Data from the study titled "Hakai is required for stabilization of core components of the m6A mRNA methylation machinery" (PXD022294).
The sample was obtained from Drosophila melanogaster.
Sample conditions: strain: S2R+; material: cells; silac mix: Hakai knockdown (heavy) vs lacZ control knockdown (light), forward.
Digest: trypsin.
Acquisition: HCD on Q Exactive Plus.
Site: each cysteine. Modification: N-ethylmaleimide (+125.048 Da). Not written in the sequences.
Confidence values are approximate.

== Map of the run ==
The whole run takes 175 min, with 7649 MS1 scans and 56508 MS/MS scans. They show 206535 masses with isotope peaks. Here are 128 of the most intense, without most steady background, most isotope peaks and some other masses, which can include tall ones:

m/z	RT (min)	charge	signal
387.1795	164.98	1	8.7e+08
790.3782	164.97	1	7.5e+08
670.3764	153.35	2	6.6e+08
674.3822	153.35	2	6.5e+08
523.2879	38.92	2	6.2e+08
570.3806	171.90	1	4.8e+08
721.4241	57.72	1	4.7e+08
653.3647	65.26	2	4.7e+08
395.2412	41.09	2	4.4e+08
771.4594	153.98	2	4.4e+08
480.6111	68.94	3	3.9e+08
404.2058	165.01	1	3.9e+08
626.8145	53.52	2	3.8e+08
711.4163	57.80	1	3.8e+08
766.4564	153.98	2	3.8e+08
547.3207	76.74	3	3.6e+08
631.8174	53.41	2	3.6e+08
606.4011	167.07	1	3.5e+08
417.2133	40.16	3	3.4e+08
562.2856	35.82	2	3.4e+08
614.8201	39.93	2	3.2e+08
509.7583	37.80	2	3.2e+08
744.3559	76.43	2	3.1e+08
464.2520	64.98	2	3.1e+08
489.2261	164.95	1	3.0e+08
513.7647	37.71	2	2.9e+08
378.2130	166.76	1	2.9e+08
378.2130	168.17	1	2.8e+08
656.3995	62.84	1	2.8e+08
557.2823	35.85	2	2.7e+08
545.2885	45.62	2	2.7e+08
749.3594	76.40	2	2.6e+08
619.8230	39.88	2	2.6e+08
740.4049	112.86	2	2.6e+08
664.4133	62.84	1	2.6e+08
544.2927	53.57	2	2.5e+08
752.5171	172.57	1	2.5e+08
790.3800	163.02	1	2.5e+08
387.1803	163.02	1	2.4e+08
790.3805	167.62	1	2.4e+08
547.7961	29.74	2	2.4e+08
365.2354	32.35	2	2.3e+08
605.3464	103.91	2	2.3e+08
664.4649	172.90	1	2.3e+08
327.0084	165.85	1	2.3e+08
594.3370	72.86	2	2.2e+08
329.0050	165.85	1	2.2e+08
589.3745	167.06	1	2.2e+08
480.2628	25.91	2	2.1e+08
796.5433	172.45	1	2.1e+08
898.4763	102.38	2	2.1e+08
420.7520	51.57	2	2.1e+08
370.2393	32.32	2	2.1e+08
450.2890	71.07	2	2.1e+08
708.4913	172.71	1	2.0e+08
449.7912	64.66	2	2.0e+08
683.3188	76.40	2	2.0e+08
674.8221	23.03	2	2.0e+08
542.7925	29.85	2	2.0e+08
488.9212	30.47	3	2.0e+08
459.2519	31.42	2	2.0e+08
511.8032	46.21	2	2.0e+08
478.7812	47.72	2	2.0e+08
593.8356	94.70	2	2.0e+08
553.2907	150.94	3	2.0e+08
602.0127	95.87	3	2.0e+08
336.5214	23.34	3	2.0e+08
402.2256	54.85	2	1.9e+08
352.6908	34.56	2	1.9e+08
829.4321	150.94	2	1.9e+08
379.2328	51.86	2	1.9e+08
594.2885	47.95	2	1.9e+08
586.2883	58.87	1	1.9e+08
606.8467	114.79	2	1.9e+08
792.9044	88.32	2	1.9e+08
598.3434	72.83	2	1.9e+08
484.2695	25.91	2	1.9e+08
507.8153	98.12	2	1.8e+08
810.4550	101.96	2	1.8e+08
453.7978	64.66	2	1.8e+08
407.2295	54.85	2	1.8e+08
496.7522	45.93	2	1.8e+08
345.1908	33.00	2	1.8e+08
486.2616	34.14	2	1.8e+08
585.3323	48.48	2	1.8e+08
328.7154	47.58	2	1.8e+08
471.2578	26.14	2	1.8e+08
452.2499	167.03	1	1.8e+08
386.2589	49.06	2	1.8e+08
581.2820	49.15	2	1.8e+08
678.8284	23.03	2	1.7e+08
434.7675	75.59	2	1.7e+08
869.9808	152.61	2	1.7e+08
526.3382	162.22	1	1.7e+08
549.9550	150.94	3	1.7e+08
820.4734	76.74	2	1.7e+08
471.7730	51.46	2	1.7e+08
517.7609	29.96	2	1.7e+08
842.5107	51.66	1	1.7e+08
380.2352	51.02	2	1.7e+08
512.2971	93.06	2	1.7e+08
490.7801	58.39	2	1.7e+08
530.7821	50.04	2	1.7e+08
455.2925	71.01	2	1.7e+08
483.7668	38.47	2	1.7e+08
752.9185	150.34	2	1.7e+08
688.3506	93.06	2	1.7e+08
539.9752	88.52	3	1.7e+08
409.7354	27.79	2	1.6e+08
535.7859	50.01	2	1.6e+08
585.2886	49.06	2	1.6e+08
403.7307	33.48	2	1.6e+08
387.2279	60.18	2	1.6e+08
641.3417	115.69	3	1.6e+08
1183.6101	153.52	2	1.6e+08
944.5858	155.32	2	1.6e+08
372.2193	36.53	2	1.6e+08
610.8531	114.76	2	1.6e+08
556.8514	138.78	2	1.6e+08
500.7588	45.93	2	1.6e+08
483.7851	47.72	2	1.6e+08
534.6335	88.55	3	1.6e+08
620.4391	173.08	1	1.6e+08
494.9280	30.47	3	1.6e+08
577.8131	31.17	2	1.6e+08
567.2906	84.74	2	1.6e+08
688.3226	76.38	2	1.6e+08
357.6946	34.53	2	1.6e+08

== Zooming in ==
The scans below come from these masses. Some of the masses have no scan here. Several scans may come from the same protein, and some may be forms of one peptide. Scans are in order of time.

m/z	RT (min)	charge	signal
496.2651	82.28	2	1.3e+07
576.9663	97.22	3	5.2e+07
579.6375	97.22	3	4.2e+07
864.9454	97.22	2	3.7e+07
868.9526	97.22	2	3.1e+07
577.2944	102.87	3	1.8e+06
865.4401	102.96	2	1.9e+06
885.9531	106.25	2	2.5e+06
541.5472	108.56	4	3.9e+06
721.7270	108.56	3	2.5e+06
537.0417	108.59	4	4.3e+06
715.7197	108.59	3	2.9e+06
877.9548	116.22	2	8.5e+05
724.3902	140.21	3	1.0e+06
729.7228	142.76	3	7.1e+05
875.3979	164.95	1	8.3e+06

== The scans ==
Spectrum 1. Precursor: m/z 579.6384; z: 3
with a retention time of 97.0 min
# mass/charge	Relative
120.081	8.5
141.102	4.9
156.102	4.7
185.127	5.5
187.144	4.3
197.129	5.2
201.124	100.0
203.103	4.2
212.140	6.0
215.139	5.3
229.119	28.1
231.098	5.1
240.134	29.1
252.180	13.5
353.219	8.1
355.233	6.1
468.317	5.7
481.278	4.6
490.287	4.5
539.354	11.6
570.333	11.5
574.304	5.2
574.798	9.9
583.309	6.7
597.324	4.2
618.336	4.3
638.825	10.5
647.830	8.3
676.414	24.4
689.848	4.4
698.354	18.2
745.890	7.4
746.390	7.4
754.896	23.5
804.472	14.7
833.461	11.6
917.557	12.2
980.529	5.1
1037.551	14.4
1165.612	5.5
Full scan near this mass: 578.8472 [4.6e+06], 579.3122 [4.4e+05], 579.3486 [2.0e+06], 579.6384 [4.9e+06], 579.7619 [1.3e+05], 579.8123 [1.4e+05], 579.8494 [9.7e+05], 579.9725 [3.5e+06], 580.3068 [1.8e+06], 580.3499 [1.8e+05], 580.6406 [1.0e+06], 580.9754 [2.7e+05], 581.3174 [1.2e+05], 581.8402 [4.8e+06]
Ion assignments: F immonium 120.081, internal LT-CO 187.144, internal LT-H2O 197.129, a(2) 201.124, internal TE-CO 203.103, internal LT 215.139, b(2) 229.119, internal TE 231.098, y(2) 252.180, y(4) 490.287, y(10)-H2O^2 574.304, y(10)-NH3^2 574.798, y(10)^2 583.309, y(11)-H2O^2 638.825, y(11)^2 647.830, y(12)^2 698.354, y(13)-H2O^2 745.890, y(13)-NH3^2 746.390, y(13)^2 754.896, y(7) 833.461, y(8) 980.529, y(9) 1037.551, y(10) 1165.612
Best match: DILTEQGFTEIHTPK(+8) (very high)
Source protein: Aspartate--tRNA ligase, cytoplasmic (AspRS, Q7K0E6)

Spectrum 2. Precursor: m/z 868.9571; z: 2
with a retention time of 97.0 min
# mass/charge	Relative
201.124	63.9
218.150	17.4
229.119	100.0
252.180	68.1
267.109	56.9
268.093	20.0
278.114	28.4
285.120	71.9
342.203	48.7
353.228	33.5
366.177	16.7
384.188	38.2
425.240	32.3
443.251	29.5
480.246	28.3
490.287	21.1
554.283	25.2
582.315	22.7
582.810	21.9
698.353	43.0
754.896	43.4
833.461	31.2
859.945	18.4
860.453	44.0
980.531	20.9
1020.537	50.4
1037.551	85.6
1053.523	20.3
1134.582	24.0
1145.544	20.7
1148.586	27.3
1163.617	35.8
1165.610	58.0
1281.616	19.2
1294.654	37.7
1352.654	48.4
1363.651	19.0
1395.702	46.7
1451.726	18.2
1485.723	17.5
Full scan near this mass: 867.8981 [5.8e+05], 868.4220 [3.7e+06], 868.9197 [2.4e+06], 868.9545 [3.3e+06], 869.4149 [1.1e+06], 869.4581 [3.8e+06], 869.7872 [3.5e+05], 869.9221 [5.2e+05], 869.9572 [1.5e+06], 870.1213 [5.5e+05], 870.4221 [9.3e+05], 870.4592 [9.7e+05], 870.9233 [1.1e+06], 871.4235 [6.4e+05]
Same neutral mass as scan 1, at another charge and at about the same time. Shared peaks include scan 1's y(2), y(4), y(7), y(8), y(9), y(10), y(12)^2 and y(13)^2.
Ion assignments: a(2) 201.124, b(2) 229.119, y(2) 252.180, b(3) 342.203, y(3) 353.228, b(4)-H2O 425.240, b(4) 443.251, y(4) 490.287, b(5)-H2O 554.283, y(12)^2 698.353, y(13)^2 754.896, y(7) 833.461, precursor-H2O^2 859.945, y(8) 980.531, y(9) 1037.551, y(10)-NH3 1148.586, y(10) 1165.610, y(11) 1294.654, y(12) 1395.702, b(13) 1485.723
Best match: DILTEQGFTEIHTPK(+8) (very high)
Source protein: Aspartate--tRNA ligase, cytoplasmic (AspRS, Q7K0E6)

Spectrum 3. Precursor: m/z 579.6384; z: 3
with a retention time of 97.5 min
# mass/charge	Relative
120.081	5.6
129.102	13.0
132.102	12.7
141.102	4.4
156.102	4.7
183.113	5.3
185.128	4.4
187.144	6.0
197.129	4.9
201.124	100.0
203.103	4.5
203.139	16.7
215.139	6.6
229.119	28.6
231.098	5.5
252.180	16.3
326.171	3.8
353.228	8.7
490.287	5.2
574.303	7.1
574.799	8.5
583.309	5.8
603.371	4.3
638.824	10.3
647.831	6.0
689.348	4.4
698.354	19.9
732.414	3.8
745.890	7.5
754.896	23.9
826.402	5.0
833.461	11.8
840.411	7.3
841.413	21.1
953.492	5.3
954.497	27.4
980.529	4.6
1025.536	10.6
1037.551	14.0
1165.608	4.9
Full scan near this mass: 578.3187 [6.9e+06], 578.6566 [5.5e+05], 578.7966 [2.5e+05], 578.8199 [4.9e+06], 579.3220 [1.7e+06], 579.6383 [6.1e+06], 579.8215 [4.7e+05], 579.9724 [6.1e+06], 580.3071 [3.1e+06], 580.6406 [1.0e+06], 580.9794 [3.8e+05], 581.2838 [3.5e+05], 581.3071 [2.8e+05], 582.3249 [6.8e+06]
The same precursor as scan 1 and at about the same time. Recurring here: scan 1's y(7), y(8), y(9), y(10), y(10)^2, y(11)^2, y(12)^2 and y(13)^2.
Ion assignments: F immonium 120.081, internal LT-CO 187.144, internal LT-H2O 197.129, a(2) 201.124, internal TE-CO 203.103, internal LT 215.139, b(2) 229.119, internal TE 231.098, y(2) 252.180, y(3) 353.228, y(4) 490.287, y(10)-H2O^2 574.303, y(10)-NH3^2 574.799, y(10)^2 583.309, y(5) 603.371, y(11)-H2O^2 638.824, y(11)^2 647.831, y(12)-H2O^2 689.348, y(12)^2 698.354, y(6) 732.414, y(13)-H2O^2 745.890, y(13)^2 754.896, y(7) 833.461, y(8) 980.529, y(9) 1037.551, y(10) 1165.608
Best match: DILTEQGFTEIHTPK(+8) (very high)
Source protein: Aspartate--tRNA ligase, cytoplasmic (AspRS, Q7K0E6)

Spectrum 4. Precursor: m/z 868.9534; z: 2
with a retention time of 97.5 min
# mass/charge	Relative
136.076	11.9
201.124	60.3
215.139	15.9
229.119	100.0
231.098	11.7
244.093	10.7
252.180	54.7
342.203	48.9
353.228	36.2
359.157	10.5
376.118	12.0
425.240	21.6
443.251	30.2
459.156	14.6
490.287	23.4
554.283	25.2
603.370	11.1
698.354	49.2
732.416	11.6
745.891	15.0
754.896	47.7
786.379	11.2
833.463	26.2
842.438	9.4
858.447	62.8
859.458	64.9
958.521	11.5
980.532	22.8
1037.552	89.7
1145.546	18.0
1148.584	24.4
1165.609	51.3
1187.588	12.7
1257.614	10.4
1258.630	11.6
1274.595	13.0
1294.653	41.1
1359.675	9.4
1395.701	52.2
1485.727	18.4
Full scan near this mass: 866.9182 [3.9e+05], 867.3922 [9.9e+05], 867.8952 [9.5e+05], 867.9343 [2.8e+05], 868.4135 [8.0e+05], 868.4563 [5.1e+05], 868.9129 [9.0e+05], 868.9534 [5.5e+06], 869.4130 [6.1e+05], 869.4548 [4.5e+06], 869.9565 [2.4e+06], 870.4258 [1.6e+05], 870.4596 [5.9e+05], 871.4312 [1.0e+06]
Same neutral mass as scan 1, at another charge and at about the same time. The peaks in common include scan 1's y(2), y(4), y(7), y(8), y(9), y(10), y(12)^2 and y(13)^2.
Ion assignments: a(2) 201.124, internal LT 215.139, b(2) 229.119, internal TE 231.098, y(2) 252.180, b(3) 342.203, y(3) 353.228, internal TEQ 359.157, b(4)-H2O 425.240, b(4) 443.251, y(4) 490.287, b(5)-H2O 554.283, y(5) 603.370, y(12)^2 698.354, y(6) 732.416, y(13)-H2O^2 745.891, y(13)^2 754.896, y(7) 833.463, y(8) 980.532, y(9) 1037.552, y(10)-NH3 1148.584, y(10) 1165.609, y(11) 1294.653, y(12) 1395.701, b(13) 1485.727
Best match: DILTEQGFTEIHTPK(+8) (very high)
Source protein: Aspartate--tRNA ligase, cytoplasmic (AspRS, Q7K0E6)

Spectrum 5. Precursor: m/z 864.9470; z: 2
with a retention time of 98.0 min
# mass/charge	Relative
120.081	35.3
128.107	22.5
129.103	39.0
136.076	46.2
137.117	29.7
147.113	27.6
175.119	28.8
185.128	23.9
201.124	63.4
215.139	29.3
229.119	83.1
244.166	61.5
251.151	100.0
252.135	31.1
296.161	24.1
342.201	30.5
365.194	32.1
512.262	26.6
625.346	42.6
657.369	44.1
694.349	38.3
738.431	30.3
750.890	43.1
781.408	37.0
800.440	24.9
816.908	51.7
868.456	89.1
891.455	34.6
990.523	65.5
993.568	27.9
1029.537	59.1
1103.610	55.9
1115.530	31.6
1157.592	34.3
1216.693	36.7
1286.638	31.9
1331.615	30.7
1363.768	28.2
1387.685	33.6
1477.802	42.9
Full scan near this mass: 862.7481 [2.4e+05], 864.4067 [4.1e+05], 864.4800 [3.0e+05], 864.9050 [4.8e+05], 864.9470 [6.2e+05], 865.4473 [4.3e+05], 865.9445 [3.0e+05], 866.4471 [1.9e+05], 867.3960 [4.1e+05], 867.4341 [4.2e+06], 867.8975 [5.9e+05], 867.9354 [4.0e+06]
Relative to scan 4, this peptide measures about 8.01 Da lighter. The peaks in common include that scan's b(2) and b(3). Moved by the same mass: scan 4's y(2) to 244.166, y(9) to 1029.537, y(10) to 1157.592, y(11) to 1286.638, y(12) to 1387.685.
Ion assignments: F immonium 120.081, y(1)-H2O 129.103, y(1) 147.113, a(2) 201.124, b(2) 229.119, y(2) 244.166, b(3) 342.201, y(12)^2 694.349, y(13)^2 750.890, y(9) 1029.537, y(10) 1157.592, y(11) 1286.638, y(12) 1387.685
Best match: DILTEQGFTEIHTPK (very high)
Source protein: Aspartate--tRNA ligase, cytoplasmic (AspRS, Q7K0E6)

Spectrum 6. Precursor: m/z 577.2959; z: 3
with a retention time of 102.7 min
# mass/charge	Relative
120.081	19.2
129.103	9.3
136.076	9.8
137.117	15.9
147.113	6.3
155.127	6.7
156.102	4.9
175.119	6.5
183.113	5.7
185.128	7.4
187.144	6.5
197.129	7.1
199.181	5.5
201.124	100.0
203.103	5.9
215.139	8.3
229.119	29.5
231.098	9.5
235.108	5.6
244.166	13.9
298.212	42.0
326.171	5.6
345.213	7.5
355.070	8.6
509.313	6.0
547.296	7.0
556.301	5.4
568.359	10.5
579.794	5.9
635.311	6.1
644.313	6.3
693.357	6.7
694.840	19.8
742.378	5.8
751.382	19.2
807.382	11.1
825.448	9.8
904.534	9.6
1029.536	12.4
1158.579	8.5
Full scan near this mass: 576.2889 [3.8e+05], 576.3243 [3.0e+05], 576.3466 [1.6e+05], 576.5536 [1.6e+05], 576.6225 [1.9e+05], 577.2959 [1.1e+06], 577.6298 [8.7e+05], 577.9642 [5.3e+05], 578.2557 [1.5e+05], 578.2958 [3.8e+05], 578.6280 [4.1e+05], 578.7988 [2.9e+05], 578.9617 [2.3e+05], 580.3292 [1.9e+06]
Compared with scan 5, this peptide measures about 0.99 Da heavier. Recurring here: scan 5's b(2), y(1), y(2) and y(9). Moved by the same mass, divided by the ion's charge: scan 5's y(10) to 1158.579, y(12)^2 to 694.840, y(13)^2 to 751.382.
Ion assignments: F immonium 120.081, y(1)-H2O 129.103, y(1) 147.113, internal LT-CO 187.144, internal LT-H2O 197.129, a(2) 201.124, internal TE-CO 203.103, internal LT 215.139, b(2) 229.119, internal TE 231.098, y(2) 244.166, y(3) 345.213, y(10)^2 579.794, y(11)-H2O^2 635.311, y(11)^2 644.313, y(12)^2 694.840, y(13)-H2O^2 742.378, y(13)^2 751.382, y(7) 825.448, y(9) 1029.536, y(10) 1158.579
Best match: DILTEQ(deam)GFTEIHTPK (very high)
Source protein: Aspartate--tRNA ligase, cytoplasmic (AspRS, Q7K0E6)

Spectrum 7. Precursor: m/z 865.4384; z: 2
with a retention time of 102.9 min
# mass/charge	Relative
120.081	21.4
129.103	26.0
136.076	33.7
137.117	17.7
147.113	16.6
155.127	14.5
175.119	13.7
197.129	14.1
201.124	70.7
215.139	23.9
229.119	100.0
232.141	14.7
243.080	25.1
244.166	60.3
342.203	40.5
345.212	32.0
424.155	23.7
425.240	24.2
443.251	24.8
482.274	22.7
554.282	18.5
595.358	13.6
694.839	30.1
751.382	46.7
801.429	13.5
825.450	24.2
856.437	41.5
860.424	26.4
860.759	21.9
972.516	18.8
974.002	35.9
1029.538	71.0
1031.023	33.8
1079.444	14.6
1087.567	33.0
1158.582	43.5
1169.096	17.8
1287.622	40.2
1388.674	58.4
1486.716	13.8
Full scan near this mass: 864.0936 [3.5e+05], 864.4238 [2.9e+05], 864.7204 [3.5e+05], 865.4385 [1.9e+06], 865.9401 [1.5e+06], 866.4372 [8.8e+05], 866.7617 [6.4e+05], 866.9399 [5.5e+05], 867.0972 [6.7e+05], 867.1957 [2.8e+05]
The same neutral mass as scan 6, at another charge and at about the same time. The peaks in common include that scan's y(1), y(2), y(3), y(7), y(9), y(10), y(12)^2 and y(13)^2.
Ion assignments: F immonium 120.081, y(1)-H2O 129.103, y(1) 147.113, internal LT-H2O 197.129, a(2) 201.124, internal LT 215.139, b(2) 229.119, y(2) 244.166, b(3) 342.203, y(3) 345.212, b(4)-H2O 425.240, b(4) 443.251, y(4) 482.274, b(5)-H2O 554.282, y(5) 595.358, y(12)^2 694.839, y(13)^2 751.382, y(7) 825.450, precursor-H2O^2 856.437, y(8) 972.516, y(9) 1029.538, y(10) 1158.582, y(11) 1287.622, y(12) 1388.674, b(13) 1486.716
Best match: DILTEQ(deam)GFTEIHTPK (very high)
Source protein: Aspartate--tRNA ligase, cytoplasmic (AspRS, Q7K0E6)

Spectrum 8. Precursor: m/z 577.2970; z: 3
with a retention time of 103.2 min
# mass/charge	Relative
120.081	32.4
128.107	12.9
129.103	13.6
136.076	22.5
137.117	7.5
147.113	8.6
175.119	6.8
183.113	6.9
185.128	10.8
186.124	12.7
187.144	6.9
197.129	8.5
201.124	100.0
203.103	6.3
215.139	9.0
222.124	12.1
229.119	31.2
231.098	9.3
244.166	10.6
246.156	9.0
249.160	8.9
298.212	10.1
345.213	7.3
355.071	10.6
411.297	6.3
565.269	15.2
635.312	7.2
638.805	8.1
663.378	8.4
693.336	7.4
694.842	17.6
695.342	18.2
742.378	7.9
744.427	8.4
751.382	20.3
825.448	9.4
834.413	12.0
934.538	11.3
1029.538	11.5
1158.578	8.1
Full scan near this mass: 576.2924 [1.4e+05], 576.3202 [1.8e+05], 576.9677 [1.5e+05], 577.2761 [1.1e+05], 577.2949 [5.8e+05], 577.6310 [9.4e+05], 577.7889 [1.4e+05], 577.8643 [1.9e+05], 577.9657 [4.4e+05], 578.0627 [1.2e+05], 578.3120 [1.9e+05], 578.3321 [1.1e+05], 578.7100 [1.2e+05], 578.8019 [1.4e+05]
The same precursor as scan 6 and at about the same time. The peaks in common include that scan's y(1), y(2), y(3), y(7), y(9), y(10), y(12)^2 and y(13)^2.
Ion assignments: F immonium 120.081, y(1)-H2O 129.103, y(1) 147.113, internal LT-CO 187.144, internal LT-H2O 197.129, a(2) 201.124, internal TE-CO 203.103, internal LT 215.139, b(2) 229.119, internal TE 231.098, y(2) 244.166, y(3) 345.213, y(11)-H2O^2 635.312, b(12)^2 693.336, y(12)^2 694.842, y(12)^2 isotope 695.342, y(13)-H2O^2 742.378, y(13)^2 751.382, y(7) 825.448, y(9) 1029.538, y(10) 1158.578
Best match: DILTEQ(deam)GFTEIHTPK (very high)
Source protein: Aspartate--tRNA ligase, cytoplasmic (AspRS, Q7K0E6)

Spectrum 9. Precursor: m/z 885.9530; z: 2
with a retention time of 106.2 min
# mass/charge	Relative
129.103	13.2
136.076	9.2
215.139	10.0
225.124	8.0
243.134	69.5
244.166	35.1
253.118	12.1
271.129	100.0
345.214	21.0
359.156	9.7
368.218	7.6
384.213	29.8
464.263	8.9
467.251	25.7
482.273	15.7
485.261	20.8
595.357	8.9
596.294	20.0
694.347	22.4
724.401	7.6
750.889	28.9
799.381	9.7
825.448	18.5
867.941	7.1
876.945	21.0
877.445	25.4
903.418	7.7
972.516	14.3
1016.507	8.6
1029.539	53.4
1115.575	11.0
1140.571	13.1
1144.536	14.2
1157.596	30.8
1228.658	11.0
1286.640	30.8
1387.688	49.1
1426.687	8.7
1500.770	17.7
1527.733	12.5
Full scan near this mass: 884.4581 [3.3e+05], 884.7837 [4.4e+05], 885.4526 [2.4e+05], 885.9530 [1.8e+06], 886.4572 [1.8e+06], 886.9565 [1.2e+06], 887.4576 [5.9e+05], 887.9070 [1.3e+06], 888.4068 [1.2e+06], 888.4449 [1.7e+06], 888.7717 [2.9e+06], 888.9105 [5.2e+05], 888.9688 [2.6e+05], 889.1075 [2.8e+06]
Against scan 5, the neutral mass is about 42.01 Da heavier. Recurring here: scan 5's y(2), y(9), y(10), y(11), y(12), y(12)^2 and y(13)^2. Moved by the same mass: scan 5's b(2) to 271.129, b(3) to 384.213.
Ion assignments: y(1)-H2O 129.103, internal LT 215.139, a(2) 243.134, y(2) 244.166, b(2)-H2O 253.118, b(2) 271.129, y(3) 345.214, internal TEQ 359.156, b(3) 384.213, y(4)-H2O 464.263, b(4)-H2O 467.251, y(4) 482.273, b(4) 485.261, y(5) 595.357, b(5)-H2O 596.294, y(12)^2 694.347, y(6) 724.401, y(13)^2 750.889, b(7) 799.381, y(7) 825.448, precursor-H2O^2 876.945, precursor-NH3^2 877.445, y(8) 972.516, y(9) 1029.539, y(10)-NH3 1140.571, y(10) 1157.596, y(11) 1286.640, y(12) 1387.688, b(12) 1426.687, y(13) 1500.770, b(13) 1527.733
Best match: (ac)-DILTEQGFTEIHTPK (high)
Source protein: Aspartate--tRNA ligase, cytoplasmic (AspRS, Q7K0E6)

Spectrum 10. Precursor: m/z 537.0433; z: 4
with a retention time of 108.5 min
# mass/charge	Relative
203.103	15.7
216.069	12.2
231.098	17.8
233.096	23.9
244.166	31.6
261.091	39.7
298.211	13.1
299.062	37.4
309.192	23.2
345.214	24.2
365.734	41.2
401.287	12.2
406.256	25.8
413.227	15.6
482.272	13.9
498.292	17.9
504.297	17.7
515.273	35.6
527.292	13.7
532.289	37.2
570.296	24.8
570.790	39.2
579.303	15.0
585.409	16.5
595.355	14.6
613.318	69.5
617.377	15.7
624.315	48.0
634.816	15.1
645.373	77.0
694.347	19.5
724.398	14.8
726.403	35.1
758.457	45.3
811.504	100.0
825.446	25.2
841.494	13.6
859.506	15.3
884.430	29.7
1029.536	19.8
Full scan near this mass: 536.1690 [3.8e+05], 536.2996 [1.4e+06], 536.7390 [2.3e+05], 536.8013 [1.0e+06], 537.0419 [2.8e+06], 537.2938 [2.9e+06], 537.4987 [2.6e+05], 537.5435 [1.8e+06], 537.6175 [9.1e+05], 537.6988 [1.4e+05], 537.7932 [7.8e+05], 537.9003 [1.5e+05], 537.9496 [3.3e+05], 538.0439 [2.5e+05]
Relative to scan 5, this peptide measures about 416.26 Da heavier. The peaks in common include that scan's y(2), y(9) and y(12)^2. Shifted by that mass: that scan's b(2) to 645.373 (b(5) here), b(3) to 758.457 (b(6) here).
Ion assignments: internal TE-CO 203.103, internal TE 231.098, y(2) 244.166, y(3) 345.214, y(7)^2 413.227, y(4) 482.272, a(4) 504.297, y(9)^2 515.273, b(4) 532.289, y(10)-H2O^2 570.296, y(10)-NH3^2 570.790, y(10)^2 579.303, y(5) 595.355, a(5) 617.377, y(11)-H2O^2 634.816, b(5) 645.373, y(12)^2 694.347, y(6) 724.398, b(6) 758.457, y(7) 825.446, b(7)-H2O 841.494, b(7) 859.506, y(9) 1029.536
Best match: LFRDILTEQGFTEIHTPK (high)
Source protein: Aspartate--tRNA ligase, cytoplasmic (AspRS, Q7K0E6)

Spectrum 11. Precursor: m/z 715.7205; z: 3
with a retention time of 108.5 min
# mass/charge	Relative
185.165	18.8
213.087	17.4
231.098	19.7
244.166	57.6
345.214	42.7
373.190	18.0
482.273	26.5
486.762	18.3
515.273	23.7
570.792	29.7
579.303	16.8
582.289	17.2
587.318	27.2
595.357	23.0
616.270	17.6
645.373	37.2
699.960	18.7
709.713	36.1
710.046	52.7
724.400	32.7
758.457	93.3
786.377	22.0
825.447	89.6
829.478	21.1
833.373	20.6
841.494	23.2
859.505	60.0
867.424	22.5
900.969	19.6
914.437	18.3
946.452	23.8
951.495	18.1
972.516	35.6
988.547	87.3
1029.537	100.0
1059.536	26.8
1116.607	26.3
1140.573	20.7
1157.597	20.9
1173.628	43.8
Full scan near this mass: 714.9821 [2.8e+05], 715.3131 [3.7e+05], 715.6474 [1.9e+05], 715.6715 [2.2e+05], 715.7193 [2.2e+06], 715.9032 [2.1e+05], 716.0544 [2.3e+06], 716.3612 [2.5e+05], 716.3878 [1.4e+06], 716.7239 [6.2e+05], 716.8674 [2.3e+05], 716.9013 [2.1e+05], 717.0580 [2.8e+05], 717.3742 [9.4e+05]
Same neutral mass as scan 10, at another charge and at about the same time. Recurring here: that scan's y(3), y(4), y(5), y(6), y(7), y(9), y(9)^2 and y(10)^2.
Ion assignments: internal TE-H2O 213.087, internal TE 231.098, y(2) 244.166, y(3) 345.214, y(4) 482.273, y(8)^2 486.762, y(9)^2 515.273, y(10)-NH3^2 570.792, y(10)^2 579.303, b(10)^2 587.318, y(5) 595.357, b(5) 645.373, precursor-H2O^3 709.713, precursor-NH3^3 710.046, y(6) 724.400, b(6) 758.457, y(7) 825.447, b(7)-H2O 841.494, b(7) 859.505, b(15)^2 900.969, b(16)^2 951.495, y(8) 972.516, b(8) 988.547, y(9) 1029.537, b(9) 1116.607, y(10)-NH3 1140.573, y(10) 1157.597, b(10) 1173.628
Best match: LFRDILTEQGFTEIHTPK (very high)
Source protein: Aspartate--tRNA ligase, cytoplasmic (AspRS, Q7K0E6)

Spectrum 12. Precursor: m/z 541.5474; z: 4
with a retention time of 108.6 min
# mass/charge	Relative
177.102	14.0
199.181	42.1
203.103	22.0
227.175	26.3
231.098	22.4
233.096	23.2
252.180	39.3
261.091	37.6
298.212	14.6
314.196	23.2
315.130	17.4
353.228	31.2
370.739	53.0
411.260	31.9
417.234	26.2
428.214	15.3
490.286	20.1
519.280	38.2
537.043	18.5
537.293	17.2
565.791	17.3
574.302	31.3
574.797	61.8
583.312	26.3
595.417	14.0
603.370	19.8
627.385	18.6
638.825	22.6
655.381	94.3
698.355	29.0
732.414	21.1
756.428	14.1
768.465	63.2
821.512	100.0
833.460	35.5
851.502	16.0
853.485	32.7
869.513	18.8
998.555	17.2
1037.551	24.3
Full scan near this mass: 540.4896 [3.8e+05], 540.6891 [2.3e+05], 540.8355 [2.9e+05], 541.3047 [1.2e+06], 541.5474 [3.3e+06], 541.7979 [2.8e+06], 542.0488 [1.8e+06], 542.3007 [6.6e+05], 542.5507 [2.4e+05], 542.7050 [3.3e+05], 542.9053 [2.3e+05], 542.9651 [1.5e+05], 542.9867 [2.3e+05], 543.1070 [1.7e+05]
Relative to scan 2, this peptide measures about 426.26 Da heavier. Recurring here: that scan's y(2), y(3), y(4), y(7), y(9) and y(12)^2. Shifted by that mass: that scan's b(2) to 655.381 (b(5) here), b(3) to 768.465 (b(6) here), b(4) to 869.513 (b(7) here).
Ion assignments: internal IL-CO 199.181, internal TE-CO 203.103, internal IL 227.175, internal TE 231.098, y(2) 252.180, internal EQG 315.130, y(3) 353.228, y(7)^2 417.234, y(4) 490.286, y(9)^2 519.280, precursor-H2O^4 537.043, precursor-NH3^4 537.293, y(10)-H2O^2 574.302, y(10)-NH3^2 574.797, y(10)^2 583.312, y(5) 603.370, a(5) 627.385, y(11)-H2O^2 638.825, b(5) 655.381, y(12)^2 698.355, y(6) 732.414, b(6) 768.465, y(7) 833.460, b(7)-H2O 851.502, b(7) 869.513, b(8) 998.555, y(9) 1037.551
Best match: LFR(+10)DILTEQGFTEIHTPK(+8) (very high)
Source protein: Aspartate--tRNA ligase, cytoplasmic (AspRS, Q7K0E6)

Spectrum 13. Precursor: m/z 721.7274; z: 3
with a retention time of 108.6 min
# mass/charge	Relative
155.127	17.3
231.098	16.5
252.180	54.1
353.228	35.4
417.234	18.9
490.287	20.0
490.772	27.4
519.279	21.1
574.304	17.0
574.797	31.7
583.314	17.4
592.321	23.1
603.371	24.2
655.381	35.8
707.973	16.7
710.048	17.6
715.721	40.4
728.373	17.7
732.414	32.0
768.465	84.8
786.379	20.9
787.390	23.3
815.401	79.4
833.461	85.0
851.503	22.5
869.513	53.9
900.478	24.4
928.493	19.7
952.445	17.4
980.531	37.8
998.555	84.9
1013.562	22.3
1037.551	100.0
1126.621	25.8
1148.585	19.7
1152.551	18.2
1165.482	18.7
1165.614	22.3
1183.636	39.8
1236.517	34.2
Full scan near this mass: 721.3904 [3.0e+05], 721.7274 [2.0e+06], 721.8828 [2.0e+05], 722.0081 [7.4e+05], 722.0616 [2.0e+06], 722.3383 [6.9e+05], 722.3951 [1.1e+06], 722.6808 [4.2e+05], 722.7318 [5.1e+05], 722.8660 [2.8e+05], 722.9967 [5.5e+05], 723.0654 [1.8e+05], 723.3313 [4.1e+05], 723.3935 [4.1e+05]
Same neutral mass as scan 12, in a different charge state and at about the same time. Shared peaks include scan 12's y(4), y(5), y(6), y(7), y(7)^2, y(9), y(9)^2 and y(10)^2.
Ion assignments: y(1) 155.127, internal TE 231.098, y(2) 252.180, y(3) 353.228, y(7)^2 417.234, y(4) 490.287, y(8)^2 490.772, y(9)^2 519.279, y(10)-H2O^2 574.304, y(10)-NH3^2 574.797, y(10)^2 583.314, b(10)^2 592.321, y(5) 603.371, b(5) 655.381, precursor-H2O^3 715.721, y(6) 732.414, b(6) 768.465, y(7) 833.461, b(7)-H2O 851.503, b(7) 869.513, y(8) 980.531, b(8) 998.555, y(9) 1037.551, b(9) 1126.621, y(10)-NH3 1148.585, y(10) 1165.614, b(10) 1183.636
Best match: LFR(+10)DILTEQGFTEIHTPK(+8) (very high)
Source protein: Aspartate--tRNA ligase, cytoplasmic (AspRS, Q7K0E6)

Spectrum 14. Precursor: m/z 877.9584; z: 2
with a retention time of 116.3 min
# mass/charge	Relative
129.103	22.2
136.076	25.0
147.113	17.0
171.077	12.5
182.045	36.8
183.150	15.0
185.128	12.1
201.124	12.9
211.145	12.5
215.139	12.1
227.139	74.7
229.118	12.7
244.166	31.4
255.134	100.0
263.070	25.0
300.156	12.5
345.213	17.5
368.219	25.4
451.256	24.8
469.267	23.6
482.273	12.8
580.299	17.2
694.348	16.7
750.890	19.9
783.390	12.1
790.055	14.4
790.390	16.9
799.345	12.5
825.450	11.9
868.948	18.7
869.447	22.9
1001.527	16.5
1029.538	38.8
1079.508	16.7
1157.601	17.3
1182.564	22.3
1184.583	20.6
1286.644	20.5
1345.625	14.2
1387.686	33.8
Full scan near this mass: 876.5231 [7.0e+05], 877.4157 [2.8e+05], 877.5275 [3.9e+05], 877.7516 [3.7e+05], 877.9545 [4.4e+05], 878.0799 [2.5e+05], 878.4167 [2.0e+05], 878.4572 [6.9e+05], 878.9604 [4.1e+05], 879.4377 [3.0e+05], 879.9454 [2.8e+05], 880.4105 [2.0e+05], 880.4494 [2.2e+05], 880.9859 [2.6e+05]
Against scan 5, the neutral mass is about 26.02 Da heavier. Shared peaks include scan 5's y(1), y(2), y(9), y(10), y(11), y(12), y(12)^2 and y(13)^2. Moved by the same mass: scan 5's b(2) to 255.134, b(3) to 368.219.
Ion assignments: y(1)-H2O 129.103, y(1) 147.113, internal LT 215.139, a(2) 227.139, y(2) 244.166, b(2) 255.134, y(3) 345.213, b(3) 368.219, b(4)-H2O 451.256, b(4) 469.267, y(4) 482.273, b(5)-H2O 580.299, y(12)^2 694.348, y(13)^2 750.890, b(7) 783.390, y(7) 825.450, precursor-H2O^2 868.948, precursor-NH3^2 869.447, y(9) 1029.538, y(10) 1157.601, y(11) 1286.644, y(12) 1387.686
Best match: (+26)-DILTEQGFTEIHTPK (high)
Source protein: Aspartate--tRNA ligase, cytoplasmic (AspRS, Q7K0E6)

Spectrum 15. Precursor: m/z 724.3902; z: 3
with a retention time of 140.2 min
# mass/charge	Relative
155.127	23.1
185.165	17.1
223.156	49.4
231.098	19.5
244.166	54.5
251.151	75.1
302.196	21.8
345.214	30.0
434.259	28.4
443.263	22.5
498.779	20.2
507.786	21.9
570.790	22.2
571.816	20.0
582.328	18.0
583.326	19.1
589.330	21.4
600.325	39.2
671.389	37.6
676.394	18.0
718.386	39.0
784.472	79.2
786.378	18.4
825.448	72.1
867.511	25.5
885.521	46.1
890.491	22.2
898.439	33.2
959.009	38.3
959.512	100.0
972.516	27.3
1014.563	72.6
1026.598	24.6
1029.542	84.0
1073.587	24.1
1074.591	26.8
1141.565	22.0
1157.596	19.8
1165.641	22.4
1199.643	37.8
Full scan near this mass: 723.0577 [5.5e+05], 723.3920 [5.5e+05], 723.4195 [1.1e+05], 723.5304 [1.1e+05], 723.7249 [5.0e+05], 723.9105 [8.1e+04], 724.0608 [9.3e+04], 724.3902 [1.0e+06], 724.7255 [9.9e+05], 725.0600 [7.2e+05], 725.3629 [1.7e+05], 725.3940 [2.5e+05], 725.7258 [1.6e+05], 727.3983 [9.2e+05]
Relative to scan 10, the neutral mass is about 26.00 Da heavier. Shared peaks include scan 10's y(2), y(3), y(7) and y(9). Moved by the same mass: scan 10's b(5) to 671.389, b(6) to 784.472, b(7) to 885.521.
Ion assignments: internal IH-CO 223.156, internal TE 231.098, y(2) 244.166, internal IH 251.151, y(3) 345.214, b(7)-H2O^2 434.259, b(7)^2 443.263, b(8)-H2O^2 498.779, b(8)^2 507.786, y(10)-NH3^2 570.790, b(9)^2 571.816, b(10)^2 600.325, b(5) 671.389, precursor-H2O^3 718.386, b(6) 784.472, y(7) 825.448, b(7)-H2O 867.511, b(7) 885.521, y(8) 972.516, b(8) 1014.563, y(9) 1029.542, y(10) 1157.596, b(10) 1199.643
Best match: (+26)-LFRDILTEQGFTEIHTPK (moderate)
Source protein: Aspartate--tRNA ligase, cytoplasmic (AspRS, Q7K0E6), if the peptide is right

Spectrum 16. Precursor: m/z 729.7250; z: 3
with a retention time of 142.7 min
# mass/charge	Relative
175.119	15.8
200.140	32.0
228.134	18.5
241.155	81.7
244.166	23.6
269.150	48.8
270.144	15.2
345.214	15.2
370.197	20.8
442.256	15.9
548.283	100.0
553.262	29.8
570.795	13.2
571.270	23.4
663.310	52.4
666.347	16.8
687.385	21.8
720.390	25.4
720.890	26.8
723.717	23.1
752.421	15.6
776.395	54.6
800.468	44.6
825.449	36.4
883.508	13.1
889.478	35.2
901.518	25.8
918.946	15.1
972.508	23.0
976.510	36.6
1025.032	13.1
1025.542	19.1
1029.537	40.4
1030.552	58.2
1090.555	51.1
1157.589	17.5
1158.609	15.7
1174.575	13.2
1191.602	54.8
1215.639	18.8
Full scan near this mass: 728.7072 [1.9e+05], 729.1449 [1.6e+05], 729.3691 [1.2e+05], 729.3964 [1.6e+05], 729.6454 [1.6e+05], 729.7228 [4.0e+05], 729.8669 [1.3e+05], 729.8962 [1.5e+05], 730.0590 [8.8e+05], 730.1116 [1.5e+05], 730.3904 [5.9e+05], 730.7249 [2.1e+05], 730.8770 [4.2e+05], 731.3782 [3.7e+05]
Ion assignments: y(2) 244.166, y(3) 345.214, b(7)-H2O^2 442.256, b(5) 687.385, precursor-H2O^3 723.717, b(6) 800.468, y(7) 825.449, b(7)-H2O 883.508, b(7) 901.518, y(8) 972.508, y(9) 1029.537, b(8) 1030.552, y(10) 1157.589, b(9) 1158.609, b(10) 1215.639
Best match: (ac)-LFRDILTEQGFTEIHTPK (low)
Source protein: Aspartate--tRNA ligase, cytoplasmic (AspRS, Q7K0E6), if the peptide is right

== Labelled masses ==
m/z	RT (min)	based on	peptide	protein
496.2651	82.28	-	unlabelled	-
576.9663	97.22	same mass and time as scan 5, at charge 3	DILTEQGFTEIHTPK	AspRS
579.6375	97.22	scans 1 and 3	DILTEQGFTEIHTPK(+8)	AspRS
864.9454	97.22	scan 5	DILTEQGFTEIHTPK	AspRS
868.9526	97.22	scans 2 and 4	DILTEQGFTEIHTPK(+8)	AspRS
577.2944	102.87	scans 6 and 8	DILTEQ(deam)GFTEIHTPK	AspRS
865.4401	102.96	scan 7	DILTEQ(deam)GFTEIHTPK	AspRS
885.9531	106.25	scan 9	(ac)-DILTEQGFTEIHTPK	AspRS
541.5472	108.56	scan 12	LFR(+10)DILTEQGFTEIHTPK(+8)	AspRS
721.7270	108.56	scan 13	LFR(+10)DILTEQGFTEIHTPK(+8)	AspRS
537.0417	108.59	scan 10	LFRDILTEQGFTEIHTPK	AspRS
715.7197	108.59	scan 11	LFRDILTEQGFTEIHTPK	AspRS
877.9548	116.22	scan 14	(+26)-DILTEQGFTEIHTPK	AspRS
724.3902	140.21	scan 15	(+26)-LFRDILTEQGFTEIHTPK (uncertain)	AspRS, if the peptide is right
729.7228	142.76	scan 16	(ac)-LFRDILTEQGFTEIHTPK (only a guess)	AspRS, if the peptide is right
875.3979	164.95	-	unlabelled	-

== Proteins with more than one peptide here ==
- Scans 1, 2, 3, 4, 5, 6, 7, 8, 9, 10, 11, 12, 13 and 14: 2 peptides of Aspartate--tRNA ligase, cytoplasmic (AspRS, Q7K0E6). These scans cover residues 235-252 of its 531 residues. Scans 15 and 16 may belong here too.